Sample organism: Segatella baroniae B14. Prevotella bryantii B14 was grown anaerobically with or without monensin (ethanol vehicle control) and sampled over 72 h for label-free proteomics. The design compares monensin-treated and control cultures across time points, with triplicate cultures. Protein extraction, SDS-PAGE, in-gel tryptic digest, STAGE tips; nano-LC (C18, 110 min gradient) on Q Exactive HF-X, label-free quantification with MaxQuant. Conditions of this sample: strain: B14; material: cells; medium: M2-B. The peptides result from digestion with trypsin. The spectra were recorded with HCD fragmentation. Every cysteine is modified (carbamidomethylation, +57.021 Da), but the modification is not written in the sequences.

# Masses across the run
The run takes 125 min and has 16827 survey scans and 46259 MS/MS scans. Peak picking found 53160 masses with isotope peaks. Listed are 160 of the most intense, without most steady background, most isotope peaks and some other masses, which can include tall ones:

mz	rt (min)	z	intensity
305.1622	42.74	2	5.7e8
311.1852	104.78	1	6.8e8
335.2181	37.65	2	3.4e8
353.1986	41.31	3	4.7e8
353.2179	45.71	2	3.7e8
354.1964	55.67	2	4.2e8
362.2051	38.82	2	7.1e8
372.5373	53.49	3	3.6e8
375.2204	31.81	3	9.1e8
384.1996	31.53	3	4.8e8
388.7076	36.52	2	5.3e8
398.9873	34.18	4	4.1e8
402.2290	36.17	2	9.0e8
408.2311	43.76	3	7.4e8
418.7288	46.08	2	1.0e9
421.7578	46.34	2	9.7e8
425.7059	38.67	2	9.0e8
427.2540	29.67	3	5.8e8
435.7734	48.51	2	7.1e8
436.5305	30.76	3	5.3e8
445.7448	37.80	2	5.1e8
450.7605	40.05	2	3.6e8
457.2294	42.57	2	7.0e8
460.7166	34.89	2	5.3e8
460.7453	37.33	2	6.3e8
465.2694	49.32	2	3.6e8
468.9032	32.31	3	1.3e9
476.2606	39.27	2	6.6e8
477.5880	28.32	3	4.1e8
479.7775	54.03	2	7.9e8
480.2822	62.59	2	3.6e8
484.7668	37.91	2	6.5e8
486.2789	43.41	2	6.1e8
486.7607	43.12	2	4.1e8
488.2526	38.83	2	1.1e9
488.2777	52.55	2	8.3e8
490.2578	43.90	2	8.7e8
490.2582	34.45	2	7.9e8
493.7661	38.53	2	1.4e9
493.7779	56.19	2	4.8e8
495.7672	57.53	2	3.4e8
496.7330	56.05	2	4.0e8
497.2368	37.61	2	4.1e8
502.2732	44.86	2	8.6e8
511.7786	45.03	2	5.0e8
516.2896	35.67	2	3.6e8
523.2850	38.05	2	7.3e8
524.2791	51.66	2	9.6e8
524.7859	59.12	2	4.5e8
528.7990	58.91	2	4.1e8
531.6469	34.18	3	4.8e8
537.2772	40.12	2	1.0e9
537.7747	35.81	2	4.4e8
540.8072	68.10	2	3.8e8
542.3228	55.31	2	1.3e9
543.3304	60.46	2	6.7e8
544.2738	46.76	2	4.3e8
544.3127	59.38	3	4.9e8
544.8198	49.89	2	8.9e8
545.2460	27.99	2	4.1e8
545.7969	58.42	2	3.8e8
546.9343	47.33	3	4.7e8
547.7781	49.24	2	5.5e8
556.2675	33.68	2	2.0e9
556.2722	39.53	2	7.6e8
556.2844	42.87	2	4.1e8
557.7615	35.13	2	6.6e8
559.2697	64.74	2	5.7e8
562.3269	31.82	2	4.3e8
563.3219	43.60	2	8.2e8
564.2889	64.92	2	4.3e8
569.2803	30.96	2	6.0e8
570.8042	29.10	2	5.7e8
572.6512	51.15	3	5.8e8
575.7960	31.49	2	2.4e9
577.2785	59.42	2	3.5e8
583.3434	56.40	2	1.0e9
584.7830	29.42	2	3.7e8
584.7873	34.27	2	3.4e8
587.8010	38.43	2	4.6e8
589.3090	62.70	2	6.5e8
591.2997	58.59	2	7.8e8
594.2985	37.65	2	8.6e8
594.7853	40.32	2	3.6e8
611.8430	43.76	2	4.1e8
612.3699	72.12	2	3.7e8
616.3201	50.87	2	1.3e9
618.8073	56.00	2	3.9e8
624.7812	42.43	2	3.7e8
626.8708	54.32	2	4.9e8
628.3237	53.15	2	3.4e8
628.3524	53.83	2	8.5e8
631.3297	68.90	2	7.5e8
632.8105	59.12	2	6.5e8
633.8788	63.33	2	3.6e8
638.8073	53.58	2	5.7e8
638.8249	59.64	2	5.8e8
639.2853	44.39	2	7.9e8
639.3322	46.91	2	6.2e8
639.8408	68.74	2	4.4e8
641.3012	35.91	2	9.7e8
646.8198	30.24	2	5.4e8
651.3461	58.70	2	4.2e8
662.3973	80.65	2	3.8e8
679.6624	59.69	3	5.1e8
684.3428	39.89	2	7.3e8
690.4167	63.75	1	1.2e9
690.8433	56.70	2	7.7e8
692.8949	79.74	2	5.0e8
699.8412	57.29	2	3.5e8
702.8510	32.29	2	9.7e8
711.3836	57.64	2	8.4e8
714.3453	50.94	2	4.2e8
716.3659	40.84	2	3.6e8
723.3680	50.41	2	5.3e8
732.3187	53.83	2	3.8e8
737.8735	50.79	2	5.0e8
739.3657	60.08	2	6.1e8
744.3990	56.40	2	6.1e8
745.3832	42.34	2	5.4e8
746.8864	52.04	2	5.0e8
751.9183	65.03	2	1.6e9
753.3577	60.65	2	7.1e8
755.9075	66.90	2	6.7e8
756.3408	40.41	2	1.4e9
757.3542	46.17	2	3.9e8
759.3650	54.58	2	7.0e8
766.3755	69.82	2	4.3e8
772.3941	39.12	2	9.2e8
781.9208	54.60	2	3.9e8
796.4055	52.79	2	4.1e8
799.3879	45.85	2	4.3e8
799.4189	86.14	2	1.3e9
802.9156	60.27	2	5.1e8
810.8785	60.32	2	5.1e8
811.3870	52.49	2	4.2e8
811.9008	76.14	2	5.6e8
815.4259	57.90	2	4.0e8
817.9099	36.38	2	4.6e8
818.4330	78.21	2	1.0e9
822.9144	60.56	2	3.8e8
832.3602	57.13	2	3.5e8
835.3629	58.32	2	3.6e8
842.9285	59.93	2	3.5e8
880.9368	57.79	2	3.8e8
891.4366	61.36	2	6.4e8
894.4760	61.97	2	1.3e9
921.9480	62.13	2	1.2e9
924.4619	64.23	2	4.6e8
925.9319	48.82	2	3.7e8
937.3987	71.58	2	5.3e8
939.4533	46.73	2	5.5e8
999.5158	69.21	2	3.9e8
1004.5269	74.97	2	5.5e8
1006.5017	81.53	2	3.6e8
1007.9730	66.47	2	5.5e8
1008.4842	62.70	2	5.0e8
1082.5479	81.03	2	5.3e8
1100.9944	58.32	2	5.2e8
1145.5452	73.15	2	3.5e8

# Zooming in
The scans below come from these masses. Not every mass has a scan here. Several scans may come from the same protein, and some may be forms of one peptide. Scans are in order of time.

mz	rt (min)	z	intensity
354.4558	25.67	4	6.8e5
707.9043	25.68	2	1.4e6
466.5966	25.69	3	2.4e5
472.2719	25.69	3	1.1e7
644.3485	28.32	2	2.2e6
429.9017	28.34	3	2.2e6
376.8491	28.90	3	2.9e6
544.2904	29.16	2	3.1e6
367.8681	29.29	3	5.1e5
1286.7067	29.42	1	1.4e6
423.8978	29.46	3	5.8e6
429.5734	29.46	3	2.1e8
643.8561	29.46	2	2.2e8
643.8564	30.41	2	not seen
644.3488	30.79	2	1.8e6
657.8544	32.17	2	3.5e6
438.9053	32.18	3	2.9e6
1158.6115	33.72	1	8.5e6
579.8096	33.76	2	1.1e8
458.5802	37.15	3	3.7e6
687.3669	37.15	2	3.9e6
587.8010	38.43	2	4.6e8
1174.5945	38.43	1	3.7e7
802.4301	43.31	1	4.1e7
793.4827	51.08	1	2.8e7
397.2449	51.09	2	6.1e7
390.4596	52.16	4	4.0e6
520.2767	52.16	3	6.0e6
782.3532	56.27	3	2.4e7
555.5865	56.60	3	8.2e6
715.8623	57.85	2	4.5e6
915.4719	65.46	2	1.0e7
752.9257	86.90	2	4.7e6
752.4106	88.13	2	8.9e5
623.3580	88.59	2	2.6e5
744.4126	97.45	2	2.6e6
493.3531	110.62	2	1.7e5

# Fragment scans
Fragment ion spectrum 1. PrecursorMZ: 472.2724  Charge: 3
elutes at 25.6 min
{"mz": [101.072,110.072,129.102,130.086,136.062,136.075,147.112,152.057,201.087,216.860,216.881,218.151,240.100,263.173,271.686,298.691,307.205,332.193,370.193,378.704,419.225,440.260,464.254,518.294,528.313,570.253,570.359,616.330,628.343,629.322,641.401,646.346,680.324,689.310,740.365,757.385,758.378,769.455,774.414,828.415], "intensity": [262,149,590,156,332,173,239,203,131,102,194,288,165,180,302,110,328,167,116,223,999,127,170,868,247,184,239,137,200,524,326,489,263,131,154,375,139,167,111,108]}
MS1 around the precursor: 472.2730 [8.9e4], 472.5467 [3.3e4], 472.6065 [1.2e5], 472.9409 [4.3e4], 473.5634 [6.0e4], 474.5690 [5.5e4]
What each peak is:
* 147.112 = y1
* 218.151 = y2
* 332.193 = y3
* 419.225 = y4
* 518.294 = y5
* 646.346 = y6
* 774.414 = y7
* 129.102 = b2(2+)
* 570.359 = b5
* 641.401 = b6
* 769.455 = b7
* 130.086 = y1-17
* 628.343 = y6-18
* 629.322 = y6-17
* 757.385 = y7-17
* 378.704 = y7-18(2+)
* 828.415 = y8-17
* 440.260 = b8-18(2+)
* 201.087 = AE internal
* 101.072 = imm. Q
Best candidate: KKAEIAQQVSNAK
Assignment confidence: 0.99
Also possible: nothing close
From: Immunogenic 23 kDa lipoprotein PG3 (PBR_1942, D8DWB4, Segatella baroniae)

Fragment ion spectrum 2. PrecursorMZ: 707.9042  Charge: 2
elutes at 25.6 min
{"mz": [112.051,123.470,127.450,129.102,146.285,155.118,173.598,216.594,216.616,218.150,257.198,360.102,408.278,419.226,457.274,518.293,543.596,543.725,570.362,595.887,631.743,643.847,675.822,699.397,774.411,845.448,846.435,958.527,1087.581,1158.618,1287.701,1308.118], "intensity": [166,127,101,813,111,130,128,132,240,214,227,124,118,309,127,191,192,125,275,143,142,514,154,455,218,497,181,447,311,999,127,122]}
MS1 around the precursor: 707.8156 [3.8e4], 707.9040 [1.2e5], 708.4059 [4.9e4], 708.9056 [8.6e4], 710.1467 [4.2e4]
The same neutral mass as scan 1, in a different charge state and at about the same time. Recurring here: scan 1's b5, y2, y4, y5 and y7.
What each peak is:
* 218.150 = y2
* 419.226 = y4
* 518.293 = y5
* 774.411 = y7
* 845.448 = y8
* 958.527 = y9
* 1087.581 = y10
* 1158.618 = y11
* 643.847 = y12(2+)
* 257.198 = b2
* 457.274 = b4
* 570.362 = b5
* 129.102 = y1-18
* 699.397 = p-17(2+)
Best candidate: KKAEIAQQVSNAK
Assignment confidence: 0.99
Also possible: nothing close
From: Immunogenic 23 kDa lipoprotein PG3 (PBR_1942, D8DWB4, Segatella baroniae)

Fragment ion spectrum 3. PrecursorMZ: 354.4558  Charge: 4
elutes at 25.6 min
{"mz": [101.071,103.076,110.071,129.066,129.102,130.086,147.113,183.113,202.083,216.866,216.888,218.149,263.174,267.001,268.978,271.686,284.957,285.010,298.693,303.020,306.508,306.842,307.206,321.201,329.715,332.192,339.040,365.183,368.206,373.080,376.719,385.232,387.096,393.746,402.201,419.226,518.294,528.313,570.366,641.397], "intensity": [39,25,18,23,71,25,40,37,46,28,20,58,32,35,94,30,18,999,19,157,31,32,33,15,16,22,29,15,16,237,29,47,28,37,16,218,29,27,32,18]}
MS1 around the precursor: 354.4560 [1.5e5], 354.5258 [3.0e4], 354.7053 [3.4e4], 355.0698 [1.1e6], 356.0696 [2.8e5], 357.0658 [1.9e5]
The same neutral mass as scan 2, at another charge and at about the same time. Recurring here: that scan's b5, y2, y4 and y5.
What each peak is:
* 147.113 = y1
* 218.149 = y2
* 332.192 = y3
* 419.226 = y4
* 518.294 = y5
* 129.102 = b2(2+)
* 570.366 = b5
* 641.397 = b6
* 321.201 = b6(2+)
* 385.232 = b7(2+)
* 130.086 = y1-17
* 402.201 = y4-17
* 376.719 = b7-17(2+)
* 101.071 = imm. Q
Best candidate: KKAEIAQQVSNAK
Assignment confidence: 0.99
Also possible: nothing close
From: Immunogenic 23 kDa lipoprotein PG3 (PBR_1942, D8DWB4, Segatella baroniae)

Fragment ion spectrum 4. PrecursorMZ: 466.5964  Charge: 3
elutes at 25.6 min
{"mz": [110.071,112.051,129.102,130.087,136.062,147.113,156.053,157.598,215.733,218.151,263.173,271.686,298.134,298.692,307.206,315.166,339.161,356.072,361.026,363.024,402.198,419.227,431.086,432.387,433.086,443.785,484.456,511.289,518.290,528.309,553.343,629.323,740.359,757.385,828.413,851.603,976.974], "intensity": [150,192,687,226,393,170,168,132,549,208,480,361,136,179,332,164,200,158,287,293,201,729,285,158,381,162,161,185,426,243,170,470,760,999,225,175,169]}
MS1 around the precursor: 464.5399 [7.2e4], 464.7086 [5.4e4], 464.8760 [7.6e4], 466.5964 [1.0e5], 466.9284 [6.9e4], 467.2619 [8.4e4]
What each peak is:
* 147.113 = y1
* 218.151 = y2
* 419.227 = y4
* 518.290 = y5
* 629.323 = y6
* 315.166 = y6(2+)
* 757.385 = y7
* 828.413 = y8
* 129.102 = b2(2+)
* 130.087 = y1-17
* 402.198 = y4-17
* 740.359 = y7-17
* 553.343 = b5-17
Best candidate: KKAEIAQQ(-17.03)VSNAK
Assignment confidence: 0.35
Also possible: KKAEIAQ(-17.03)QVSNAK 0.35
From: Immunogenic 23 kDa lipoprotein PG3 (PBR_1942, D8DWB4, Segatella baroniae), if the peptide is right

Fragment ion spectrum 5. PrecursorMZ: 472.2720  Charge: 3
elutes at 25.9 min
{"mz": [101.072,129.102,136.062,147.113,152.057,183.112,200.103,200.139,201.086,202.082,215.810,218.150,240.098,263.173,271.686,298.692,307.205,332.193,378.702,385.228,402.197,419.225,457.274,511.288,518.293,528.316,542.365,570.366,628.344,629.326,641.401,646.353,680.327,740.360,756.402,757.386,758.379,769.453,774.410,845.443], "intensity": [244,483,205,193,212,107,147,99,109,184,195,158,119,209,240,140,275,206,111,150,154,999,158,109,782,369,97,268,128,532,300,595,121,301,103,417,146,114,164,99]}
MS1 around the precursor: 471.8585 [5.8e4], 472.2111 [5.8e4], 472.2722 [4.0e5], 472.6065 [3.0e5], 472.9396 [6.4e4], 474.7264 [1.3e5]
The same neutral mass as scan 3, at another charge and at about the same time. Recurring here: that scan's b5, b6, b7(2+), y1, y2, y3, y4 and y5.
What each peak is:
* 147.113 = y1
* 218.150 = y2
* 332.193 = y3
* 419.225 = y4
* 518.293 = y5
* 646.353 = y6
* 774.410 = y7
* 845.443 = y8
* 129.102 = b2(2+)
* 457.274 = b4
* 570.366 = b5
* 641.401 = b6
* 769.453 = b7
* 385.228 = b7(2+)
* 200.139 = y2-18
* 402.197 = y4-17
* 628.344 = y6-18
* 629.326 = y6-17
* 756.402 = y7-18
* 757.386 = y7-17
* 378.702 = y7-18(2+)
* 542.365 = a5
* 200.103 = AQ internal
* 201.086 = AE internal
* 202.082 = SN internal
* 101.072 = imm. Q
Best candidate: KKAEIAQQVSNAK
Assignment confidence: 0.99
Also possible: nothing close
From: Immunogenic 23 kDa lipoprotein PG3 (PBR_1942, D8DWB4, Segatella baroniae)

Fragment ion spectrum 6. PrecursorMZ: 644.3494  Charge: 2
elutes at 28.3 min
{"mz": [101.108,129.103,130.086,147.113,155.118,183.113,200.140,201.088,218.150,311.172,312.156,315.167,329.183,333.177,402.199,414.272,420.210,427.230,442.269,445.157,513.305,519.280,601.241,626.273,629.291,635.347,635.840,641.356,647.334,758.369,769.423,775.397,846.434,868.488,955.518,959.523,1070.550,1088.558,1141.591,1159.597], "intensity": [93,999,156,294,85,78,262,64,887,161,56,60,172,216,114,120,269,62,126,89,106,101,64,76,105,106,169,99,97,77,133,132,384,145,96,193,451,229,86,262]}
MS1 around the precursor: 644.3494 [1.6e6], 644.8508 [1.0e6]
What each peak is:
* 147.113 = y1
* 218.150 = y2
* 333.177 = y3
* 420.210 = y4
* 519.280 = y5
* 647.334 = y6
* 775.397 = y7
* 846.434 = y8
* 959.523 = y9
* 1088.558 = y10
* 1159.597 = y11
* 200.140 = b2
* 329.183 = b3
* 442.269 = b4
* 513.305 = b5
* 641.356 = b6
* 769.423 = b7
* 868.488 = b8
* 955.518 = b9
* 1070.550 = b10
* 1141.591 = b11
* 129.103 = y1-18
* 130.086 = y1-17
* 402.199 = y4-18
* 315.167 = y6-18(2+)
* 758.369 = y7-17
* 183.113 = b2-17
* 311.172 = b3-18
* 312.156 = b3-17
* 101.108 = a1
* 414.272 = a4
* 635.347 = p-18(2+)
* 635.840 = p-17(2+)
* 201.088 = AE internal
* 427.230 = AQQV internal
Best candidate: KAEIAQQVSN(+0.98)AK
Assignment confidence: 0.99
Also possible: nothing close
From: Immunogenic 23 kDa lipoprotein PG3 (PBR_1942, D8DWB4, Segatella baroniae)

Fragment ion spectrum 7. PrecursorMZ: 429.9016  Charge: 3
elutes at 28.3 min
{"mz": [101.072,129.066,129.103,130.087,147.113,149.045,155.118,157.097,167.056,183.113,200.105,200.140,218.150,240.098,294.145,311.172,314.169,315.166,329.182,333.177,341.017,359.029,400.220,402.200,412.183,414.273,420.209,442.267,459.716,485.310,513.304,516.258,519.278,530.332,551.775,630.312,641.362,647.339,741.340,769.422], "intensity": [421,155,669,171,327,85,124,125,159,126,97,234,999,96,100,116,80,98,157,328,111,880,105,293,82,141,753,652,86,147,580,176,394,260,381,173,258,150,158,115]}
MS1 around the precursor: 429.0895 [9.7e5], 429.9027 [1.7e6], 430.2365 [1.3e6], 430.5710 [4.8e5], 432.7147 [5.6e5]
The same neutral mass as scan 6, at another charge and at about the same time. Shared peaks include that scan's b6, b7, y1, y2, y3, y4, y5 and y6.
What each peak is:
* 147.113 = y1
* 218.150 = y2
* 333.177 = y3
* 420.209 = y4
* 519.278 = y5
* 647.339 = y6
* 200.140 = b2
* 329.182 = b3
* 442.267 = b4
* 513.304 = b5
* 641.362 = b6
* 769.422 = b7
* 129.103 = y1-18
* 130.087 = y1-17
* 402.200 = y4-18
* 630.312 = y6-17
* 315.166 = y6-18(2+)
* 183.113 = b2-17
* 311.172 = b3-18
* 414.273 = a4
* 485.310 = a5
* 200.105 = AQ internal
* 314.169 = AEI internal
* 101.072 = imm. Q
Best candidate: KAEIAQQVSN(+0.98)AK
Assignment confidence: 0.99
Also possible: nothing close
From: Immunogenic 23 kDa lipoprotein PG3 (PBR_1942, D8DWB4, Segatella baroniae)

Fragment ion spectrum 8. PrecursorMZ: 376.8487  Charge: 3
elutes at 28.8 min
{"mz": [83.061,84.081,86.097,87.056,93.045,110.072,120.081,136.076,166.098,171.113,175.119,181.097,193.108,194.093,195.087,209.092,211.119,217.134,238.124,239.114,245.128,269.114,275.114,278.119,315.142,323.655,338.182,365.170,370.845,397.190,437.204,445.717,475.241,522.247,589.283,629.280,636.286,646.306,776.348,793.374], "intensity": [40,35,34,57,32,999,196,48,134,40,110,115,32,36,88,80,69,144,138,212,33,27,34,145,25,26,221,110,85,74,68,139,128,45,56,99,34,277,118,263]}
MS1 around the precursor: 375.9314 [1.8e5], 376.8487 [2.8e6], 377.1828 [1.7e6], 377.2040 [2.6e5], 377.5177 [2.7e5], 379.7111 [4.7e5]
What each peak is:
* 175.119 = y1
* 338.182 = y2
* 475.241 = y3
* 238.124 = y3(2+)
* 589.283 = y4
* 646.306 = y5
* 323.655 = y5(2+)
* 793.374 = y6
* 397.190 = y6(2+)
* 445.717 = y7(2+)
* 239.114 = b2
* 629.280 = y5-17
* 315.142 = y5-17(2+)
* 776.348 = y6-17
* 437.204 = y7-17(2+)
* 522.247 = b5-18
* 636.286 = b6-18
* 211.119 = a2
* 370.845 = p-18(3+)
* 217.134 = PF-28 internal
* 245.128 = PF internal
* 87.056 = imm. N
* 110.072 = imm. H
* 120.081 = imm. F
* 136.076 = imm. Y
Best candidate: HTPFGNHYR
Assignment confidence: 0.99
Also possible: nothing close
From: Elongation factor Tu (tuf, D8DU25, Segatella baroniae)

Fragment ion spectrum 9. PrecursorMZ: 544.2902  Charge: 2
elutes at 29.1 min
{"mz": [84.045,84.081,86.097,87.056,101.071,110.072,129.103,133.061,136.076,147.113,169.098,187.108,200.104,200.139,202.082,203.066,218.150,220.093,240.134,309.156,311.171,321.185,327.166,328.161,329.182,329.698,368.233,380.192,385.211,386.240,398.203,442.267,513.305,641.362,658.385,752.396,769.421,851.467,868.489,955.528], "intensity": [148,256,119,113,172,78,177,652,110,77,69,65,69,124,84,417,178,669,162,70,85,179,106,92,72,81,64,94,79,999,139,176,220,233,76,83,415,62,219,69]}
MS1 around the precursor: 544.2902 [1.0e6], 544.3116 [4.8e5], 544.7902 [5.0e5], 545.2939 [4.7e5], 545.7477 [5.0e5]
Relative to scan 7, this peptide measures about 200.12 Da lighter. Recurring here: that scan's b2, b3, b4, b5, b6 and b7. Moved by the same mass: that scan's y3 to 133.061 (y1 here), y4 to 220.093 (y2 here).
What each peak is:
* 133.061 = y1
* 220.093 = y2
* 200.139 = b2
* 329.182 = b3
* 442.267 = b4
* 513.305 = b5
* 641.362 = b6
* 321.185 = b6(2+)
* 769.421 = b7
* 385.211 = b7(2+)
* 868.489 = b8
* 955.528 = b9
* 202.082 = y2-18
* 203.066 = y2-17
* 311.171 = b3-18
* 752.396 = b7-17
* 851.467 = b8-17
* 169.098 = VS-18 internal
* 187.108 = VS internal
* 200.104 = AQ internal
* 328.161 = AQQ internal
* 84.045 = imm. E-18
* 84.081 = imm. K-17
* 86.097 = imm. L/I
* 87.056 = imm. N
* 101.071 = imm. Q
Best candidate: KAEIAQQVSN
Assignment confidence: 0.99
Also possible: nothing close
From: Immunogenic 23 kDa lipoprotein PG3 (PBR_1942, D8DWB4, Segatella baroniae)

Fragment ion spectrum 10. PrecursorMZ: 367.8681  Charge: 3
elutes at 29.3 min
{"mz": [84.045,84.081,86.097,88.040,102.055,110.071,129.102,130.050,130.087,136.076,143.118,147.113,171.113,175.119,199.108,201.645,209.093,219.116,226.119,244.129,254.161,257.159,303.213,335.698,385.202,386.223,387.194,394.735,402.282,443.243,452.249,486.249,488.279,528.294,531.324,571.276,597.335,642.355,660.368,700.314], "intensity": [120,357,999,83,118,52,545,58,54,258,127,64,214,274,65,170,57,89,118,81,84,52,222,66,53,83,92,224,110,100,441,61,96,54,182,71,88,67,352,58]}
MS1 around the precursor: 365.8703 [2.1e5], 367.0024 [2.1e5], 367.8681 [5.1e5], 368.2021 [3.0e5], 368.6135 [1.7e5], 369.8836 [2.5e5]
What each peak is:
* 175.119 = y1
* 303.213 = y2
* 402.282 = y3
* 201.645 = y3(2+)
* 531.324 = y4
* 660.368 = y5
* 394.735 = y6(2+)
* 452.249 = y7(2+)
* 199.108 = b2
* 571.276 = b5
* 700.314 = b6
* 257.159 = y4-18(2+)
* 642.355 = y5-18
* 386.223 = y6-17(2+)
* 443.243 = y7-18(2+)
* 171.113 = a2
* 244.129 = DK internal
* 84.045 = imm. E-18
* 84.081 = imm. K-17
* 86.097 = imm. L/I
* 88.040 = imm. D
* 102.055 = imm. E
Best candidate: (+27.99)-GIDKEEVKR
Assignment confidence: 0.85
Also possible: nothing close
From: Elongation factor Tu (tuf, D8DU25, Segatella baroniae)

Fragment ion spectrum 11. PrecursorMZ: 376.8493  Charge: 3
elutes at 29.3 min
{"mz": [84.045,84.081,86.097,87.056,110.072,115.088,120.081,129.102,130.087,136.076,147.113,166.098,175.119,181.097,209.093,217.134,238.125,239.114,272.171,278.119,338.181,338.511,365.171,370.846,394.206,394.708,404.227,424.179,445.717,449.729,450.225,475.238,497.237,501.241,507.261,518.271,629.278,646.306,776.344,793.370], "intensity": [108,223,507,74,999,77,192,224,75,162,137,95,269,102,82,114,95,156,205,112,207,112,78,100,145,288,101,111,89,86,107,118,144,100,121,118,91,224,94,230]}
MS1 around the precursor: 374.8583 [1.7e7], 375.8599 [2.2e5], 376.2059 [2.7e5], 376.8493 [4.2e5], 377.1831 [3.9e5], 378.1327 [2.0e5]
Same precursor as scan 8 and at about the same time. Recurring here: that scan's b2, y1, y2, y3, y3(2+), y5, y6 and y7(2+).
What each peak is:
* 175.119 = y1
* 338.181 = y2
* 475.238 = y3
* 238.125 = y3(2+)
* 646.306 = y5
* 793.370 = y6
* 445.717 = y7(2+)
* 239.114 = b2
* 629.278 = y5-17
* 776.344 = y6-17
* 370.846 = p-18(3+)
* 87.056 = imm. N
* 110.072 = imm. H
* 120.081 = imm. F
* 136.076 = imm. Y
Best candidate: HTPFGNHYR
Assignment confidence: 0.99
Also possible: nothing close
From: Elongation factor Tu (tuf, D8DU25, Segatella baroniae)

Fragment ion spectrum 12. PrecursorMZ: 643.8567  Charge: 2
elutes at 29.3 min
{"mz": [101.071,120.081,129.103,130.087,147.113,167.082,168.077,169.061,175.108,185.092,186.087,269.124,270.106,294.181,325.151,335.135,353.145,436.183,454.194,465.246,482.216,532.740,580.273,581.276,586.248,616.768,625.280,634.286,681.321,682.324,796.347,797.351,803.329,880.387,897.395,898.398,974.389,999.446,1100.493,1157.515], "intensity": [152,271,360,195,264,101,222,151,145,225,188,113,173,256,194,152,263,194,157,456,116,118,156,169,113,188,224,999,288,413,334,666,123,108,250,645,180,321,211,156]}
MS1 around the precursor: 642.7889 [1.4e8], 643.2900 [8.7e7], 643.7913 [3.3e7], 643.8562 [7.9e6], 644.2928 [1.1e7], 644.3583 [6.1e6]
What each peak is:
* 147.113 = y1
* 129.103 = y1-18
* 130.087 = y1-17
* 101.071 = imm. Q
Best candidate: KAEIAQQVSNAK
Assignment confidence: 0.60
Also possible: nothing close
From: Immunogenic 23 kDa lipoprotein PG3 (PBR_1942, D8DWB4, Segatella baroniae), if the peptide is right
Probable co-eluting peptide: QGTTTDTDGNFK, charge 2, m/z 642.79; its peaks: b2 186.087, y2 294.181, y4 465.246, y5 580.273, y6 681.321, y7 796.347, y8 897.395

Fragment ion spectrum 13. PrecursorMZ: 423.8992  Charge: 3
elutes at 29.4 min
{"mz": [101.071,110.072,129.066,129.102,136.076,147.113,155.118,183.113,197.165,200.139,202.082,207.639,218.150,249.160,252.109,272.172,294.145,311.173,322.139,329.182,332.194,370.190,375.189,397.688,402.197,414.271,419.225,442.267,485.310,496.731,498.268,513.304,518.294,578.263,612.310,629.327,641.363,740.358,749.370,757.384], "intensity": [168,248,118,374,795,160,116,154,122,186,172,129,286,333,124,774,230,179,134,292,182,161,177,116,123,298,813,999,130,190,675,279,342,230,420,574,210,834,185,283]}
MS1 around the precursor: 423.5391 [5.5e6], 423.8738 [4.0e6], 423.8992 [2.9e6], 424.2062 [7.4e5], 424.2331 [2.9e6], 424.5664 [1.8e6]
Relative to scan 7, this peptide measures about 18.01 Da lighter. Shared peaks include scan 7's b2, b3, b4, b5, b6, y1 and y2. Moved by the same mass: that scan's y6 to 629.327.
What each peak is:
* 147.113 = y1
* 218.150 = y2
* 332.194 = y3
* 419.225 = y4
* 518.294 = y5
* 629.327 = y6
* 757.384 = y7
* 200.139 = b2
* 329.182 = b3
* 442.267 = b4
* 513.304 = b5
* 641.363 = b6
* 129.102 = y1-18
* 402.197 = y4-17
* 740.358 = y7-17
* 370.190 = y7-18(2+)
* 183.113 = b2-17
* 311.173 = b3-18
* 414.271 = a4
* 485.310 = a5
* 202.082 = SN internal
* 101.071 = imm. Q
Best candidate: KAEIAQQ(-17.03)VSNAK
Assignment confidence: 0.90
Also possible: nothing close
From: Immunogenic 23 kDa lipoprotein PG3 (PBR_1942, D8DWB4, Segatella baroniae)

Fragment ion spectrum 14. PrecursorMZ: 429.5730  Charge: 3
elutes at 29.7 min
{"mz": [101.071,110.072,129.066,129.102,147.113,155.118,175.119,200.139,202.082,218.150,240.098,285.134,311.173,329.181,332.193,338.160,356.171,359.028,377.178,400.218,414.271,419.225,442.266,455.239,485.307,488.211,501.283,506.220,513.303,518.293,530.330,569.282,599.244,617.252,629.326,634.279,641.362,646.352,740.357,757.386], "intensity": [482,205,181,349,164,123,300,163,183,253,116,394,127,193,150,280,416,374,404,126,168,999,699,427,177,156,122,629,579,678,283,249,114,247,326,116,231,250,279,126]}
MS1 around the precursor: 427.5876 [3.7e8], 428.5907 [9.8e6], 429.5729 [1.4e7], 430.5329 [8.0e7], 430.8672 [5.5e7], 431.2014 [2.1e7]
Relative to scan 7, the neutral mass is about 0.99 Da lighter. Shared peaks include scan 7's b2, b3, b4, b5, b6, y1 and y2. Moved by the same mass: that scan's y3 to 332.193, y4 to 419.225, y5 to 518.293, y6 to 646.352.
What each peak is:
* 147.113 = y1
* 218.150 = y2
* 332.193 = y3
* 419.225 = y4
* 518.293 = y5
* 646.352 = y6
* 200.139 = b2
* 329.181 = b3
* 442.266 = b4
* 513.303 = b5
* 641.362 = b6
* 129.102 = y1-18
* 629.326 = y6-17
* 757.386 = y7-17
* 311.173 = b3-18
* 414.271 = a4
* 485.307 = a5
* 202.082 = SN internal
* 101.071 = imm. Q
Best candidate: KAEIAQQVSNAK
Assignment confidence: 0.99
Also possible: nothing close
From: Immunogenic 23 kDa lipoprotein PG3 (PBR_1942, D8DWB4, Segatella baroniae)
Probable co-eluting peptide: HFAVNSQESDR, charge 3, m/z 430.53; its peaks: y1 175.119, b2 285.134, b3 356.171, y3 377.178, b4 455.239, y4 506.220, b5 569.282, y5 634.279

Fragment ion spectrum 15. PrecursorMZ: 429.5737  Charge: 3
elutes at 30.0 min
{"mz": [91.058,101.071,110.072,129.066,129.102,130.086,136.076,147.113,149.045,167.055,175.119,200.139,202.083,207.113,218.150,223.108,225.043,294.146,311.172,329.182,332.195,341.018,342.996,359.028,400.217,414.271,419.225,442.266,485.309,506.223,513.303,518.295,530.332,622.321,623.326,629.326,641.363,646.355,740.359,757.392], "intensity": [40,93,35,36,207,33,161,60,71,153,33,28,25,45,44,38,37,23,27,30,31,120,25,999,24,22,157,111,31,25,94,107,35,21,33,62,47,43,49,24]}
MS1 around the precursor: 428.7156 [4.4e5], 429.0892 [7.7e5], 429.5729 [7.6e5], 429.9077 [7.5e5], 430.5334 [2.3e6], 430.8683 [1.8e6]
Same precursor as scan 14 and at about the same time. The peaks in common include scan 14's b5, b6, y1, y2, y3, y4, y5 and y6.
What each peak is:
* 147.113 = y1
* 218.150 = y2
* 332.195 = y3
* 419.225 = y4
* 518.295 = y5
* 646.355 = y6
* 200.139 = b2
* 329.182 = b3
* 442.266 = b4
* 513.303 = b5
* 641.363 = b6
* 129.102 = y1-18
* 130.086 = y1-17
* 629.326 = y6-17
* 757.392 = y7-17
* 311.172 = b3-18
* 414.271 = a4
* 485.309 = a5
* 101.071 = imm. Q
Best candidate: KAEIAQQVSNAK
Assignment confidence: 0.99
Also possible: nothing close
From: Immunogenic 23 kDa lipoprotein PG3 (PBR_1942, D8DWB4, Segatella baroniae)

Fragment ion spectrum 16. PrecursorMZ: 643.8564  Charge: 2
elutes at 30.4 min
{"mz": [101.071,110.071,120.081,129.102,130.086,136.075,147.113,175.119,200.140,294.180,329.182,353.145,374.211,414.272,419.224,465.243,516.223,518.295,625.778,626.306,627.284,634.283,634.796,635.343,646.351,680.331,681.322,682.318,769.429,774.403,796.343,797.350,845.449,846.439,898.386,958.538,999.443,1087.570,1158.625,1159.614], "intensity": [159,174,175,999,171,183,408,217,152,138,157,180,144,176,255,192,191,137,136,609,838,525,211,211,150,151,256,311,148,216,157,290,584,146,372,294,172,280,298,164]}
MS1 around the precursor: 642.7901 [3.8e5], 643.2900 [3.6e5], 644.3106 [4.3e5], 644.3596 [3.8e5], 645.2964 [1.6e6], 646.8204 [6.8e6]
The same neutral mass as scan 15, in a different charge state and at about the same time. Shared peaks include scan 15's b2, b3, y1, y4, y5 and y6.
What each peak is:
* 147.113 = y1
* 419.224 = y4
* 518.295 = y5
* 646.351 = y6
* 774.403 = y7
* 845.449 = y8
* 958.538 = y9
* 1087.570 = y10
* 1158.625 = y11
* 200.140 = b2
* 329.182 = b3
* 769.429 = b7
* 129.102 = y1-18
* 130.086 = y1-17
* 635.343 = p-17(2+)
* 101.071 = imm. Q
Best candidate: KAEIAQQVSNAK
Assignment confidence: 0.99
Also possible: nothing close
From: Immunogenic 23 kDa lipoprotein PG3 (PBR_1942, D8DWB4, Segatella baroniae)

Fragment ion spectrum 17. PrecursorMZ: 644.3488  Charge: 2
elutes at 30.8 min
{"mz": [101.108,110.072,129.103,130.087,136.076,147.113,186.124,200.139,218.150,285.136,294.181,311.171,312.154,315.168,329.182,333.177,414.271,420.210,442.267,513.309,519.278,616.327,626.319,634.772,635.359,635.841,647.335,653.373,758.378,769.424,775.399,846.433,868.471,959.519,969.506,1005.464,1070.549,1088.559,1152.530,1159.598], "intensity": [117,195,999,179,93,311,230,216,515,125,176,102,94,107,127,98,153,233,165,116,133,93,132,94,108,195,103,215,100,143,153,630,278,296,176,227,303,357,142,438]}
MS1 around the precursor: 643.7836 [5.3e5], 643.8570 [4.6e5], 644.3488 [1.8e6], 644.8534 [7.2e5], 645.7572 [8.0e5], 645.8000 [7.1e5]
Same neutral mass as scan 7, in a different charge state, but 2 min later. Recurring here: scan 7's b5, b7, y1, y2, y3, y4, y5 and y6.
What each peak is:
* 147.113 = y1
* 218.150 = y2
* 333.177 = y3
* 420.210 = y4
* 519.278 = y5
* 647.335 = y6
* 775.399 = y7
* 846.433 = y8
* 959.519 = y9
* 1088.559 = y10
* 1159.598 = y11
* 200.139 = b2
* 329.182 = b3
* 442.267 = b4
* 513.309 = b5
* 769.424 = b7
* 1070.549 = b10
* 129.103 = y1-18
* 130.087 = y1-17
* 315.168 = y6-18(2+)
* 311.171 = b3-18
* 312.154 = b3-17
* 101.108 = a1
* 414.271 = a4
* 635.841 = p-17(2+)
Best candidate: KAEIAQQVSN(+0.98)AK
Assignment confidence: 0.99
Also possible: nothing close
From: Immunogenic 23 kDa lipoprotein PG3 (PBR_1942, D8DWB4, Segatella baroniae)

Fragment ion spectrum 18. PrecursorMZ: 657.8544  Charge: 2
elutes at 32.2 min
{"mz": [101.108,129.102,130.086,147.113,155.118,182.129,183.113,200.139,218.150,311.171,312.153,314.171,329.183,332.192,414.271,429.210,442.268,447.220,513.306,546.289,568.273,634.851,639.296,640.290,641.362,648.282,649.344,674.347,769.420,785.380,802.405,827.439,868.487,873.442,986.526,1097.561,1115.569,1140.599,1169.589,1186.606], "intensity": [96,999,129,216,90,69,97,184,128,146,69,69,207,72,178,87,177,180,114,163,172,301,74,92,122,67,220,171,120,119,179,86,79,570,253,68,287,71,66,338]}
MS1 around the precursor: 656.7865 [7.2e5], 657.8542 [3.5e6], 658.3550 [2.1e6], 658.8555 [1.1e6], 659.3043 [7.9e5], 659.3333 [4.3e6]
Relative to scan 15, this peptide measures about 27.99 Da heavier. Shared peaks include that scan's b2, b3, b4, b5, b6, y1, y2 and y3. Moved by the same mass: scan 15's y4 to 447.220, y5 to 546.289, y6 to 674.347.
What each peak is:
* 147.113 = y1
* 218.150 = y2
* 332.192 = y3
* 447.220 = y4
* 546.289 = y5
* 674.347 = y6
* 802.405 = y7
* 873.442 = y8
* 986.526 = y9
* 1115.569 = y10
* 1186.606 = y11
* 200.139 = b2
* 329.183 = b3
* 442.268 = b4
* 513.306 = b5
* 641.362 = b6
* 769.420 = b7
* 868.487 = b8
* 1097.561 = b10
* 129.102 = y1-18
* 130.086 = y1-17
* 429.210 = y4-18
* 785.380 = y7-17
* 1169.589 = y11-17
* 182.129 = b2-18
* 183.113 = b2-17
* 311.171 = b3-18
* 312.153 = b3-17
* 101.108 = a1
* 414.271 = a4
* 649.344 = p-17(2+)
* 314.171 = AEI internal
Best candidate: KAEIAQQVS(+27.99)NAK
Assignment confidence: 0.90
Also possible: nothing close
From: Immunogenic 23 kDa lipoprotein PG3 (PBR_1942, D8DWB4, Segatella baroniae)

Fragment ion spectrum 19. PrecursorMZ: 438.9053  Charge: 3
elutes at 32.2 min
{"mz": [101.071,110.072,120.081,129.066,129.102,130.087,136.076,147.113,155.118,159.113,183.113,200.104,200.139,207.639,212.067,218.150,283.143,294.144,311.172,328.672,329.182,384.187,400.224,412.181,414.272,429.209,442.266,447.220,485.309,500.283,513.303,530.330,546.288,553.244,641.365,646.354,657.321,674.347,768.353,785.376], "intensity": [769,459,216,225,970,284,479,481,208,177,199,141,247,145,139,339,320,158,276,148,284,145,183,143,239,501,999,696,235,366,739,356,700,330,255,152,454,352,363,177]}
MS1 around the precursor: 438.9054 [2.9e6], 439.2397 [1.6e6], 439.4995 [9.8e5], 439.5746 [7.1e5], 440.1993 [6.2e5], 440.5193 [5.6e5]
Same neutral mass as scan 18, in a different charge state and at about the same time. Shared peaks include scan 18's b4, b5, b6, y1, y2, y4, y5 and y6.
What each peak is:
* 147.113 = y1
* 218.150 = y2
* 447.220 = y4
* 546.288 = y5
* 674.347 = y6
* 200.139 = b2
* 329.182 = b3
* 442.266 = b4
* 513.303 = b5
* 641.365 = b6
* 129.102 = y1-18
* 130.087 = y1-17
* 429.209 = y4-18
* 657.321 = y6-17
* 328.672 = y6-18(2+)
* 785.376 = y7-17
* 183.113 = b2-17
* 311.172 = b3-18
* 414.272 = a4
* 485.309 = a5
* 200.104 = AQ internal
* 101.071 = imm. Q
Best candidate: KAEIAQQVS(+27.99)NAK
Assignment confidence: 0.85
Also possible: nothing close
From: Immunogenic 23 kDa lipoprotein PG3 (PBR_1942, D8DWB4, Segatella baroniae)

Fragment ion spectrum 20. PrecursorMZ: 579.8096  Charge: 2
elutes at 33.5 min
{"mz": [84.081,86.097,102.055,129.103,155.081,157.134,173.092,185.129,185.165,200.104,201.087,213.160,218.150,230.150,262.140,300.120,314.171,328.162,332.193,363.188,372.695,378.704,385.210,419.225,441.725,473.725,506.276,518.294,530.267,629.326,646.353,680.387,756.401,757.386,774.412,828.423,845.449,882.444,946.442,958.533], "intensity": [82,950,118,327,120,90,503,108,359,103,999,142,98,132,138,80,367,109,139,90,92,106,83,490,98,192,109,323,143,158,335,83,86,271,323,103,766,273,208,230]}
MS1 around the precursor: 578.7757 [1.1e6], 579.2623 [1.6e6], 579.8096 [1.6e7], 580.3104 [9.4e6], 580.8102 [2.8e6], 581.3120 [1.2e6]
Relative to scan 14, the neutral mass is about 128.09 Da lighter. The peaks in common include that scan's y2, y3, y4, y5 and y6. Shifted by that mass: that scan's b3 to 201.087 (b2 here), b4 to 314.171 (b3 here), b5 to 385.210 (b4 here).
What each peak is:
* 218.150 = y2
* 332.193 = y3
* 419.225 = y4
* 518.294 = y5
* 646.353 = y6
* 774.412 = y7
* 845.449 = y8
* 958.533 = y9
* 201.087 = b2
* 314.171 = b3
* 385.210 = b4
* 129.103 = y1-18
* 629.326 = y6-17
* 756.401 = y7-18
* 757.386 = y7-17
* 378.704 = y7-18(2+)
* 828.423 = y8-17
* 173.092 = a2
* 157.134 = IA-28 internal
* 185.129 = IA internal
* 200.104 = AQ internal
* 328.162 = AQQ internal
* 84.081 = imm. K-17
* 86.097 = imm. L/I
* 102.055 = imm. E
Best candidate: AEIAQQVSNAK
Assignment confidence: 0.99
Also possible: nothing close
From: Immunogenic 23 kDa lipoprotein PG3 (PBR_1942, D8DWB4, Segatella baroniae)

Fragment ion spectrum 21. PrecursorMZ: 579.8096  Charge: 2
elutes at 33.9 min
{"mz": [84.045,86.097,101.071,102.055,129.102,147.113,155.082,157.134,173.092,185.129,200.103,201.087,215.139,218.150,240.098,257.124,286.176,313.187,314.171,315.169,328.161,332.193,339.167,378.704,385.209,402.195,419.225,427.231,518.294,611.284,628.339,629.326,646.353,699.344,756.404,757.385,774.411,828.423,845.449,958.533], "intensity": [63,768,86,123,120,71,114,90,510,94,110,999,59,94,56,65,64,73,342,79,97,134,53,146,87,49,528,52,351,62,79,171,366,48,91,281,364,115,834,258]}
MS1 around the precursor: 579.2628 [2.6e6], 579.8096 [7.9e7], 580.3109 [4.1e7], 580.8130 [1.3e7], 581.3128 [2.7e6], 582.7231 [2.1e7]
Same precursor as scan 20 and at about the same time. Shared peaks include scan 20's y2, y3, y4, y5, y6, y7, y8 and y9.
What each peak is:
* 147.113 = y1
* 218.150 = y2
* 332.193 = y3
* 419.225 = y4
* 518.294 = y5
* 646.353 = y6
* 774.411 = y7
* 845.449 = y8
* 958.533 = y9
* 201.087 = b2
* 314.171 = b3
* 385.209 = b4
* 129.102 = y1-18
* 315.169 = y3-17
* 402.195 = y4-17
* 628.339 = y6-18
* 629.326 = y6-17
* 756.404 = y7-18
* 757.385 = y7-17
* 378.704 = y7-18(2+)
* 828.423 = y8-17
* 173.092 = a2
* 286.176 = a3
* 157.134 = IA-28 internal
* 185.129 = IA internal
* 200.103 = AQ internal
* 257.124 = QQ internal
* 313.187 = IAQ internal
* 328.161 = AQQ internal
* 427.231 = AQQV internal
* 84.045 = imm. E-18
* 86.097 = imm. L/I
* 101.071 = imm. Q
* 102.055 = imm. E
Best candidate: AEIAQQVSNAK
Assignment confidence: 0.99
Also possible: nothing close
From: Immunogenic 23 kDa lipoprotein PG3 (PBR_1942, D8DWB4, Segatella baroniae)

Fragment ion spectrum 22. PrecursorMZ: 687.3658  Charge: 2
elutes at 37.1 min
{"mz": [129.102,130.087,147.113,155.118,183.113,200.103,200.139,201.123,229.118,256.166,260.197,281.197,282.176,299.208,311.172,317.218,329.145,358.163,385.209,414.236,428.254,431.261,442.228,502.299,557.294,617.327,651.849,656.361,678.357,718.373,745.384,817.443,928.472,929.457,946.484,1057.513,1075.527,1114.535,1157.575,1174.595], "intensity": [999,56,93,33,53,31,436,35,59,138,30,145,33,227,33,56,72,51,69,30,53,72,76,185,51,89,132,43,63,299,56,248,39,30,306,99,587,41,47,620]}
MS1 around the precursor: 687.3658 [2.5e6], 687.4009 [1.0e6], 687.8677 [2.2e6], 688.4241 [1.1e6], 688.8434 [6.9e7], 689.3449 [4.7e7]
What each peak is:
* 147.113 = y1
* 260.197 = y2
* 317.218 = y3
* 431.261 = y4
* 502.299 = y5
* 617.327 = y6
* 718.373 = y7
* 817.443 = y8
* 946.484 = y9
* 1075.527 = y10
* 1174.595 = y11
* 651.849 = y12(2+)
* 200.139 = b2
* 299.208 = b3
* 428.254 = b4
* 557.294 = b5
* 656.361 = b6
* 1057.513 = b10
* 1114.535 = b11
* 129.102 = y1-18
* 130.087 = y1-17
* 414.236 = y4-17
* 928.472 = y9-18
* 929.457 = y9-17
* 1157.575 = y11-17
* 183.113 = b2-17
* 281.197 = b3-18
* 678.357 = p-18(2+)
* 201.123 = VT internal
* 229.118 = VE internal
* 358.163 = VEE internal
Best candidate: AKVEEVTDANGLK
Assignment confidence: 0.99
Also possible: nothing close
From: Immunogenic 23 kDa lipoprotein PG3 (PBR_1942, D8DWB4, Segatella baroniae)

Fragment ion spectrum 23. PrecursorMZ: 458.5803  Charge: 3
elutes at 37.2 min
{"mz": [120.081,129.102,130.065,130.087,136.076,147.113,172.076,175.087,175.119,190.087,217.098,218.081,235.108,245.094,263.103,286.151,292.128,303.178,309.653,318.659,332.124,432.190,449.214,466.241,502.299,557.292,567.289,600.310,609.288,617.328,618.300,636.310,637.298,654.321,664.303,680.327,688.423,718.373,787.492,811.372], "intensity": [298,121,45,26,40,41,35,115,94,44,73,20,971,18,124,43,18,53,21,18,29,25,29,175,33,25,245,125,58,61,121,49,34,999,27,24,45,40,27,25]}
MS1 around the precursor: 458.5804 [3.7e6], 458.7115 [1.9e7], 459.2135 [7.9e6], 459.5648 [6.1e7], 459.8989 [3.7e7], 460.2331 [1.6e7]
The same neutral mass as scan 22, in a different charge state and at about the same time. Recurring here: that scan's b5, y1, y5, y6 and y7.
What each peak is:
* 147.113 = y1
* 502.299 = y5
* 617.328 = y6
* 718.373 = y7
* 557.292 = b5
* 129.102 = y1-18
* 130.087 = y1-17
Best candidate: AKVEEVTDANGLK
Assignment confidence: 0.90
Also possible: nothing close
From: Immunogenic 23 kDa lipoprotein PG3 (PBR_1942, D8DWB4, Segatella baroniae)

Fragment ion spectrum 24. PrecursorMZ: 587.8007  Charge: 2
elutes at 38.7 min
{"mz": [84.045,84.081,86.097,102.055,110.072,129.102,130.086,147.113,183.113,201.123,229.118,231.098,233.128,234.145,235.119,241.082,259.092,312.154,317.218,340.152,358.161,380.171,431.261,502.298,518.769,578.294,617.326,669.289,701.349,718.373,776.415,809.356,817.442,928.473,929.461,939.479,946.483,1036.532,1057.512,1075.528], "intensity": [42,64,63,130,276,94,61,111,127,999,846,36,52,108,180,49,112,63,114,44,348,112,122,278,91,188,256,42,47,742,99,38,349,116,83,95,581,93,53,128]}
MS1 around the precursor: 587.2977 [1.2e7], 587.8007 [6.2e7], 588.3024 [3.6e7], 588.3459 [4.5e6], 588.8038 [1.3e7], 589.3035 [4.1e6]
Relative to scan 22, this peptide measures about 199.13 Da lighter. The peaks in common include scan 22's y3, y4, y5, y6, y7, y8, y9 and y10. Shifted by that mass: scan 22's b4 to 229.118 (b2 here), b5 to 358.161 (b3 here).
What each peak is:
* 147.113 = y1
* 317.218 = y3
* 431.261 = y4
* 502.298 = y5
* 617.326 = y6
* 718.373 = y7
* 817.442 = y8
* 946.483 = y9
* 1075.528 = y10
* 229.118 = b2
* 358.161 = b3
* 129.102 = y1-18
* 130.086 = y1-17
* 701.349 = y7-17
* 928.473 = y9-18
* 929.461 = y9-17
* 1057.512 = y10-18
* 340.152 = b3-18
* 201.123 = a2
* 231.098 = EE-28 internal
* 241.082 = EE-18 internal
* 259.092 = EE internal
* 84.045 = imm. E-18
* 84.081 = imm. K-17
* 86.097 = imm. L/I
* 102.055 = imm. E
Best candidate: VEEVTDANGLK
Assignment confidence: 0.99
Also possible: nothing close
From: Immunogenic 23 kDa lipoprotein PG3 (PBR_1942, D8DWB4, Segatella baroniae)

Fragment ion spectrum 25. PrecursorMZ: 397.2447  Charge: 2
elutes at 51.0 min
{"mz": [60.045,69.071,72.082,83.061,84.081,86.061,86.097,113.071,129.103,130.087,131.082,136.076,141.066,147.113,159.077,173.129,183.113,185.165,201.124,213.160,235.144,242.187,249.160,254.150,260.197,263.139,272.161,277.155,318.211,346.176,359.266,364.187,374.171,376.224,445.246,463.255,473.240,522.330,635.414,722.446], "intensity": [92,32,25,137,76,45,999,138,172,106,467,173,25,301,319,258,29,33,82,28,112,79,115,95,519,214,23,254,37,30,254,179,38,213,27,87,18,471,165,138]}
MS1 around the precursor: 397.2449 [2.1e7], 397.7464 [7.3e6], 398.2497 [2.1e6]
What each peak is:
* 147.113 = y1
* 260.197 = y2
* 359.266 = y3
* 522.330 = y4
* 635.414 = y5
* 318.211 = y5(2+)
* 722.446 = y6
* 159.077 = b2
* 272.161 = b3
* 129.103 = y1-18
* 130.087 = y1-17
* 242.187 = y2-18
* 141.066 = b2-18
* 254.150 = b3-18
* 131.082 = a2
* 173.129 = SI-28 internal
* 183.113 = SI-18 internal
* 185.165 = VL-28 internal
* 201.124 = SI internal
* 213.160 = VL internal
* 235.144 = YV-28 internal
* 249.160 = IY-28 internal
* 263.139 = YV internal
* 277.155 = IY internal
* 346.176 = SIY-18 internal
* 364.187 = SIY internal
* 376.224 = IYV internal
* 463.255 = SIYV internal
* 60.045 = imm. S
* 72.082 = imm. V
* 84.081 = imm. K-17
* 86.097 = imm. L/I
* 136.076 = imm. Y
Best candidate: ASIYVLK
Assignment confidence: 0.99
Also possible: nothing close
From: Elongation factor Tu (tuf, D8DU25, Segatella baroniae)

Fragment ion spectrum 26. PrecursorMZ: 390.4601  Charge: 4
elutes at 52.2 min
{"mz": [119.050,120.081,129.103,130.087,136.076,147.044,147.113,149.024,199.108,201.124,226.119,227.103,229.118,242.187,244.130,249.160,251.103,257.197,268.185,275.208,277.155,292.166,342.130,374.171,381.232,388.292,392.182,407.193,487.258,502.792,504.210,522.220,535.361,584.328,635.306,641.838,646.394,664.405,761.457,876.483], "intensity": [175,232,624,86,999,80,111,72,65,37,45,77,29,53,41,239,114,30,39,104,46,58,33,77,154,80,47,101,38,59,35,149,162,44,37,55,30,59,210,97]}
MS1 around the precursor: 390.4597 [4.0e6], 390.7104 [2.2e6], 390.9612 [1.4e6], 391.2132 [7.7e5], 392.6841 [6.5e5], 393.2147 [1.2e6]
What each peak is:
* 147.113 = y1
* 275.208 = y2
* 388.292 = y3
* 535.361 = y4
* 268.185 = y4(2+)
* 664.405 = y5
* 761.457 = y6
* 381.232 = y6(2+)
* 876.483 = y7
* 502.792 = y8(2+)
* 584.328 = y9(2+)
* 641.838 = y10(2+)
* 277.155 = b2
* 392.182 = b3
* 129.103 = y1-18
* 130.087 = y1-17
* 257.197 = y2-18
* 646.394 = y5-18
* 374.171 = b3-18
* 249.160 = a2
* 199.108 = PE-28 internal
* 201.124 = ID-28 internal
* 227.103 = PE internal
* 229.118 = ID internal
* 242.187 = LK internal
* 244.130 = KD internal
* 292.166 = YK internal
* 342.130 = DPE internal
* 407.193 = DYK internal
* 487.258 = PEFL internal
* 522.220 = DYKD internal
* 120.081 = imm. F
* 136.076 = imm. Y
Best candidate: YIDYKDPEFLKK
Assignment confidence: 0.99
Also possible: nothing close
From: Small ribosomal subunit protein bS18 (rpsR, D8DYP2, Segatella baroniae)

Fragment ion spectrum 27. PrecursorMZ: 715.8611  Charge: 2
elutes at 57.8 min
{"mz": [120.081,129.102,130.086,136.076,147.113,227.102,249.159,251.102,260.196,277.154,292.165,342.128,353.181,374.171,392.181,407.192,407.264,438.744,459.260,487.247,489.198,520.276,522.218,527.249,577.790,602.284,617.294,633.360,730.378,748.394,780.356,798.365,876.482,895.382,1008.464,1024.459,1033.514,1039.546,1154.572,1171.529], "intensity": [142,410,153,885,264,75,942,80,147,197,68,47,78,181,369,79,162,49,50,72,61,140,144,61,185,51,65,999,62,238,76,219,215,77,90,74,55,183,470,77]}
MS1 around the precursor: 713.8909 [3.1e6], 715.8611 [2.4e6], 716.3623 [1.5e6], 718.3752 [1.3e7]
Against scan 26, the neutral mass is about 128.10 Da lighter. Shared peaks include that scan's b2, b3 and y1. Moved by the same mass, divided by the ion's charge: scan 26's y3 to 260.196 (y2 here), y4 to 407.264 (y3 here), y6 to 633.360 (y5 here), y7 to 748.394 (y6 here), y8(2+) to 438.744 (y7(2+) here).
What each peak is:
* 147.113 = y1
* 260.196 = y2
* 407.264 = y3
* 633.360 = y5
* 748.394 = y6
* 876.482 = y7
* 438.744 = y7(2+)
* 1039.546 = y8
* 520.276 = y8(2+)
* 1154.572 = y9
* 577.790 = y9(2+)
* 277.154 = b2
* 392.181 = b3
* 798.365 = b6
* 1024.459 = b8
* 1171.529 = b9
* 129.102 = y1-18
* 130.086 = y1-17
* 730.378 = y6-18
* 374.171 = b3-18
* 780.356 = b6-18
* 249.159 = a2
* 227.102 = PE internal
* 292.165 = YK internal
* 342.128 = DPE internal
* 407.192 = DYK internal
* 489.198 = DPEF internal
* 522.218 = DYKD internal
* 120.081 = imm. F
* 136.076 = imm. Y
Best candidate: YIDYKDPEFLK
Assignment confidence: 0.99
Also possible: nothing close
From: Small ribosomal subunit protein bS18 (rpsR, D8DYP2, Segatella baroniae)

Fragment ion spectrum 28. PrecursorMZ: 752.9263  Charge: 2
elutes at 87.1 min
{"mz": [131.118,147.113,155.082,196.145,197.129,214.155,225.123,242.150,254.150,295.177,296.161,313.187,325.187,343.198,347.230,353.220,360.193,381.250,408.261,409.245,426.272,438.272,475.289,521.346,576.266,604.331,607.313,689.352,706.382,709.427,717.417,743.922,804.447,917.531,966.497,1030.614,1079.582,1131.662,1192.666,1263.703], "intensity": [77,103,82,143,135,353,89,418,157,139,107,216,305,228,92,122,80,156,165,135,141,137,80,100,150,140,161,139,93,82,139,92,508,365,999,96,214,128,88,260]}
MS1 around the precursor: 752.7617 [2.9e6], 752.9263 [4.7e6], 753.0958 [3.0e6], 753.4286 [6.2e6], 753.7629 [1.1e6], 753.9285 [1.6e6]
What each peak is:
* 147.113 = y1
* 607.313 = y5
* 706.382 = y6
* 966.497 = y8
* 1079.582 = y9
* 1192.666 = y10
* 1263.703 = y11
* 242.150 = b2
* 313.187 = b3
* 426.272 = b4
* 689.352 = y6-17
* 225.123 = b2-17
* 295.177 = b3-18
* 296.161 = b3-17
* 408.261 = b4-18
* 409.245 = b4-17
* 521.346 = b5-18
* 214.155 = a2
* 743.922 = p-18(2+)
* 360.193 = PYV internal
* 576.266 = PYVTD internal
Best candidate: QIALLPYVTDLMK
Assignment confidence: 0.99
Also possible: nothing close
From: Small ribosomal subunit protein bS18 (rpsR, D8DYP2, Segatella baroniae)

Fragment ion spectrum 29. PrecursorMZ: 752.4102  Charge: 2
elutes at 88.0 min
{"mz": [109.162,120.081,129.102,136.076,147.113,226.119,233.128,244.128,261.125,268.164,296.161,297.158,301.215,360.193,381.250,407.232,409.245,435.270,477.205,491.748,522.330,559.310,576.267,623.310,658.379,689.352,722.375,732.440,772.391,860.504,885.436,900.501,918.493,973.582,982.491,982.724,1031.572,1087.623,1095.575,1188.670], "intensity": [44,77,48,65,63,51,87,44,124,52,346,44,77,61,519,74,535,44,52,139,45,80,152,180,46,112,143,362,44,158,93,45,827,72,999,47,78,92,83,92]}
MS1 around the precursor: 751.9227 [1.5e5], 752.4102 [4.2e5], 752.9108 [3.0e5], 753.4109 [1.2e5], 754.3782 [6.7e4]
What each peak is:
* 147.113 = y1
* 407.232 = y3
* 623.310 = y5
* 722.375 = y6
* 885.436 = y7
* 982.491 = y8
* 491.748 = y8(2+)
* 1095.575 = y9
* 296.161 = b3
* 409.245 = b4
* 522.330 = b5
* 129.102 = y1-18
* 559.310 = y5-64
* 658.379 = y6-64
* 918.493 = y8-64
* 1031.572 = y9-64
* 268.164 = a3
* 381.250 = a4
* 233.128 = PY-28 internal
* 261.125 = PY internal
* 360.193 = PYV internal
* 477.205 = TDLM(+15.99) internal
* 576.267 = PYVTD internal
* 689.352 = PYVTDL internal
* 136.076 = imm. Y
Best candidate: (-17.03)-QIALLPYVTDLM(+15.99)K
Assignment confidence: 0.99
Also possible: nothing close
From: Small ribosomal subunit protein bS18 (rpsR, D8DYP2, Segatella baroniae)

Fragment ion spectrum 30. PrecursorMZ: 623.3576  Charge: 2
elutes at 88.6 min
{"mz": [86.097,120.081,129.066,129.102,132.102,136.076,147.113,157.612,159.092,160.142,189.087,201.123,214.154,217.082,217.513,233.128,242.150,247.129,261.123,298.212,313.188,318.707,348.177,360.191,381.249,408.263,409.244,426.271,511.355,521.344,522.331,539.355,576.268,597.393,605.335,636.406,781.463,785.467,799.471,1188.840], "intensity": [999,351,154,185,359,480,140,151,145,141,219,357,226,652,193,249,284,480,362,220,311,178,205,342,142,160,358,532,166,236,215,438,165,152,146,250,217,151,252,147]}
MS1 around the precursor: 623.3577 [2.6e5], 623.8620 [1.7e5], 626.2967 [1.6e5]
Compared with scan 28, the neutral mass is about 259.14 Da lighter. Recurring here: that scan's b2, b3 and b4. Shifted by that mass: that scan's y5 to 348.177 (y3 here).
What each peak is:
* 132.102 = y1
* 247.129 = y2
* 348.177 = y3
* 242.150 = b2
* 313.188 = b3
* 426.271 = b4
* 539.355 = b5
* 636.406 = b6
* 799.471 = b7
* 408.263 = b4-18
* 409.244 = b4-17
* 521.344 = b5-18
* 522.331 = b5-17
* 781.463 = b7-18
* 214.154 = a2
* 189.087 = TD-28 internal
* 201.123 = VT internal
* 217.082 = TD internal
* 233.128 = PY-28 internal
* 261.123 = PY internal
* 298.212 = IAL internal
* 360.191 = PYV internal
* 576.268 = PYVTD internal
* 86.097 = imm. L/I
* 136.076 = imm. Y
Best candidate: QIALLPYVTDL
Assignment confidence: 0.99
Also possible: nothing close
From: Small ribosomal subunit protein bS18 (rpsR, D8DYP2, Segatella baroniae)

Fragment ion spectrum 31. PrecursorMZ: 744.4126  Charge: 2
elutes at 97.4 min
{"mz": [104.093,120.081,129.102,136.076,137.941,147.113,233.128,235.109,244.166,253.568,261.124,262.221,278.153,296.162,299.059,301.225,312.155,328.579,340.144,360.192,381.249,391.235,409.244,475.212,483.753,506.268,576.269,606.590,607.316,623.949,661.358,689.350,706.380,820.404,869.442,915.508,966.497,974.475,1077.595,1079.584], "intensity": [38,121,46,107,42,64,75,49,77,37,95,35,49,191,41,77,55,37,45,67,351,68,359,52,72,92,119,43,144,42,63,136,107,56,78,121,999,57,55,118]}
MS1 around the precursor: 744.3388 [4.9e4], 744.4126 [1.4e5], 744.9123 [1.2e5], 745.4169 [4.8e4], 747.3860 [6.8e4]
Compared with scan 29, this peptide measures about 16.00 Da lighter. Shared peaks include that scan's b3, b4 and y1. Shifted by that mass: scan 29's y3 to 391.235, y5 to 607.316, y6 to 706.380, y7 to 869.442, y8 to 966.497.
What each peak is:
* 147.113 = y1
* 278.153 = y2
* 391.235 = y3
* 506.268 = y4
* 607.316 = y5
* 706.380 = y6
* 869.442 = y7
* 966.497 = y8
* 483.753 = y8(2+)
* 1079.584 = y9
* 296.162 = b3
* 409.244 = b4
* 129.102 = y1-18
* 261.124 = y2-17
* 689.350 = y6-17
* 381.249 = a4
* 360.192 = PYV internal
* 576.269 = PYVTD internal
* 136.076 = imm. Y
Best candidate: (-17.03)-QIALLPYVTDLMK
Assignment confidence: 0.99
Also possible: nothing close
From: Small ribosomal subunit protein bS18 (rpsR, D8DYP2, Segatella baroniae)

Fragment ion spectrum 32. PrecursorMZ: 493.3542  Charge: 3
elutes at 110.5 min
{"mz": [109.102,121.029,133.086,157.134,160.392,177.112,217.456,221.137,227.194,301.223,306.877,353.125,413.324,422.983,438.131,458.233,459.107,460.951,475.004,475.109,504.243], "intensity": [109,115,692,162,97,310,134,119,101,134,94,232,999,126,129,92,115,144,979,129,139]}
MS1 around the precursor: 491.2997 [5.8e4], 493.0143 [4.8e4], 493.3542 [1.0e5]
What each peak is: no assignments
Best candidate: unknown

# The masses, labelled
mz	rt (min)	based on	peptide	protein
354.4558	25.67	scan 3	KKAEIAQQVSNAK	Immunogenic 23 kDa lipoprotein PG3 (D8DWB4)
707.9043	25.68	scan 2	KKAEIAQQVSNAK	Immunogenic 23 kDa lipoprotein PG3 (D8DWB4)
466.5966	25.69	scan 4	KKAEIAQQ(-17.03)VSNAK (only a guess)	Immunogenic 23 kDa lipoprotein PG3 (D8DWB4), if the peptide is right
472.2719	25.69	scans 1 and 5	KKAEIAQQVSNAK	Immunogenic 23 kDa lipoprotein PG3 (D8DWB4)
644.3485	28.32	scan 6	KAEIAQQVSN(+0.98)AK	Immunogenic 23 kDa lipoprotein PG3 (D8DWB4)
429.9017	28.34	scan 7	KAEIAQQVSN(+0.98)AK	Immunogenic 23 kDa lipoprotein PG3 (D8DWB4)
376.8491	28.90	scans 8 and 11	HTPFGNHYR	tuf
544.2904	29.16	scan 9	KAEIAQQVSN	Immunogenic 23 kDa lipoprotein PG3 (D8DWB4)
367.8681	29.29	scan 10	(+27.99)-GIDKEEVKR	tuf
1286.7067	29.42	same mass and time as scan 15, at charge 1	KAEIAQQVSNAK	Immunogenic 23 kDa lipoprotein PG3 (D8DWB4)
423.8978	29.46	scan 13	KAEIAQQ(-17.03)VSNAK	Immunogenic 23 kDa lipoprotein PG3 (D8DWB4)
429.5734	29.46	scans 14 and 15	KAEIAQQVSNAK	Immunogenic 23 kDa lipoprotein PG3 (D8DWB4)
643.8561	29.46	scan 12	KAEIAQQVSNAK (uncertain)	Immunogenic 23 kDa lipoprotein PG3 (D8DWB4), if the peptide is right
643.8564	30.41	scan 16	KAEIAQQVSNAK	Immunogenic 23 kDa lipoprotein PG3 (D8DWB4)
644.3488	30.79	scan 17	KAEIAQQVSN(+0.98)AK	Immunogenic 23 kDa lipoprotein PG3 (D8DWB4)
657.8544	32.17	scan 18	KAEIAQQVS(+27.99)NAK	Immunogenic 23 kDa lipoprotein PG3 (D8DWB4)
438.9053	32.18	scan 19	KAEIAQQVS(+27.99)NAK	Immunogenic 23 kDa lipoprotein PG3 (D8DWB4)
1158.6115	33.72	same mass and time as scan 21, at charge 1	AEIAQQVSNAK	Immunogenic 23 kDa lipoprotein PG3 (D8DWB4)
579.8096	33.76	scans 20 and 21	AEIAQQVSNAK	Immunogenic 23 kDa lipoprotein PG3 (D8DWB4)
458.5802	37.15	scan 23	AKVEEVTDANGLK	Immunogenic 23 kDa lipoprotein PG3 (D8DWB4)
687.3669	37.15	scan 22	AKVEEVTDANGLK	Immunogenic 23 kDa lipoprotein PG3 (D8DWB4)
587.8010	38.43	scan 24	VEEVTDANGLK	Immunogenic 23 kDa lipoprotein PG3 (D8DWB4)
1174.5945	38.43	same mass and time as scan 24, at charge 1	VEEVTDANGLK	Immunogenic 23 kDa lipoprotein PG3 (D8DWB4)
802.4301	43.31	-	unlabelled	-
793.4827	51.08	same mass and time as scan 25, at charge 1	ASIYVLK	tuf
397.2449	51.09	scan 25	ASIYVLK	tuf
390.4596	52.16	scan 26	YIDYKDPEFLKK	rpsR
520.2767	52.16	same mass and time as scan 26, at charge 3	YIDYKDPEFLKK	rpsR
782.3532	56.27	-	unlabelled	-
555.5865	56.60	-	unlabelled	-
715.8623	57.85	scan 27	YIDYKDPEFLK	rpsR
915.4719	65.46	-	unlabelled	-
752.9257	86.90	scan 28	QIALLPYVTDLMK	rpsR
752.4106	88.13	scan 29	(-17.03)-QIALLPYVTDLM(+15.99)K	rpsR
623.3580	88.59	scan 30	QIALLPYVTDL	rpsR
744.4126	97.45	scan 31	(-17.03)-QIALLPYVTDLMK	rpsR
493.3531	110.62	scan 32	unlabelled	-

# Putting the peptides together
- Scans 1, 2, 3, 5, 6, 7, 9, 13, 14, 15, 16, 17, 18, 19, 20, 21, 22, 23 and 24: 6 peptides of Immunogenic 23 kDa lipoprotein PG3 (PBR_1942, D8DWB4, Segatella baroniae). These scans cover residues 80-103 of its 229 residues. Scans 4 and 12 may belong here too.
- Scans 8, 10, 11 and 25: 3 peptides of Elongation factor Tu (tuf, D8DU25, Segatella baroniae). These scans cover residues 282-290, 308-314 and 321-329 of its 336 residues.
- Scans 26, 27, 28, 29, 30 and 31: 4 peptides of Small ribosomal subunit protein bS18 (rpsR, D8DYP2, Segatella baroniae). These scans cover residues 34-45 and 78-90 of its 90 residues.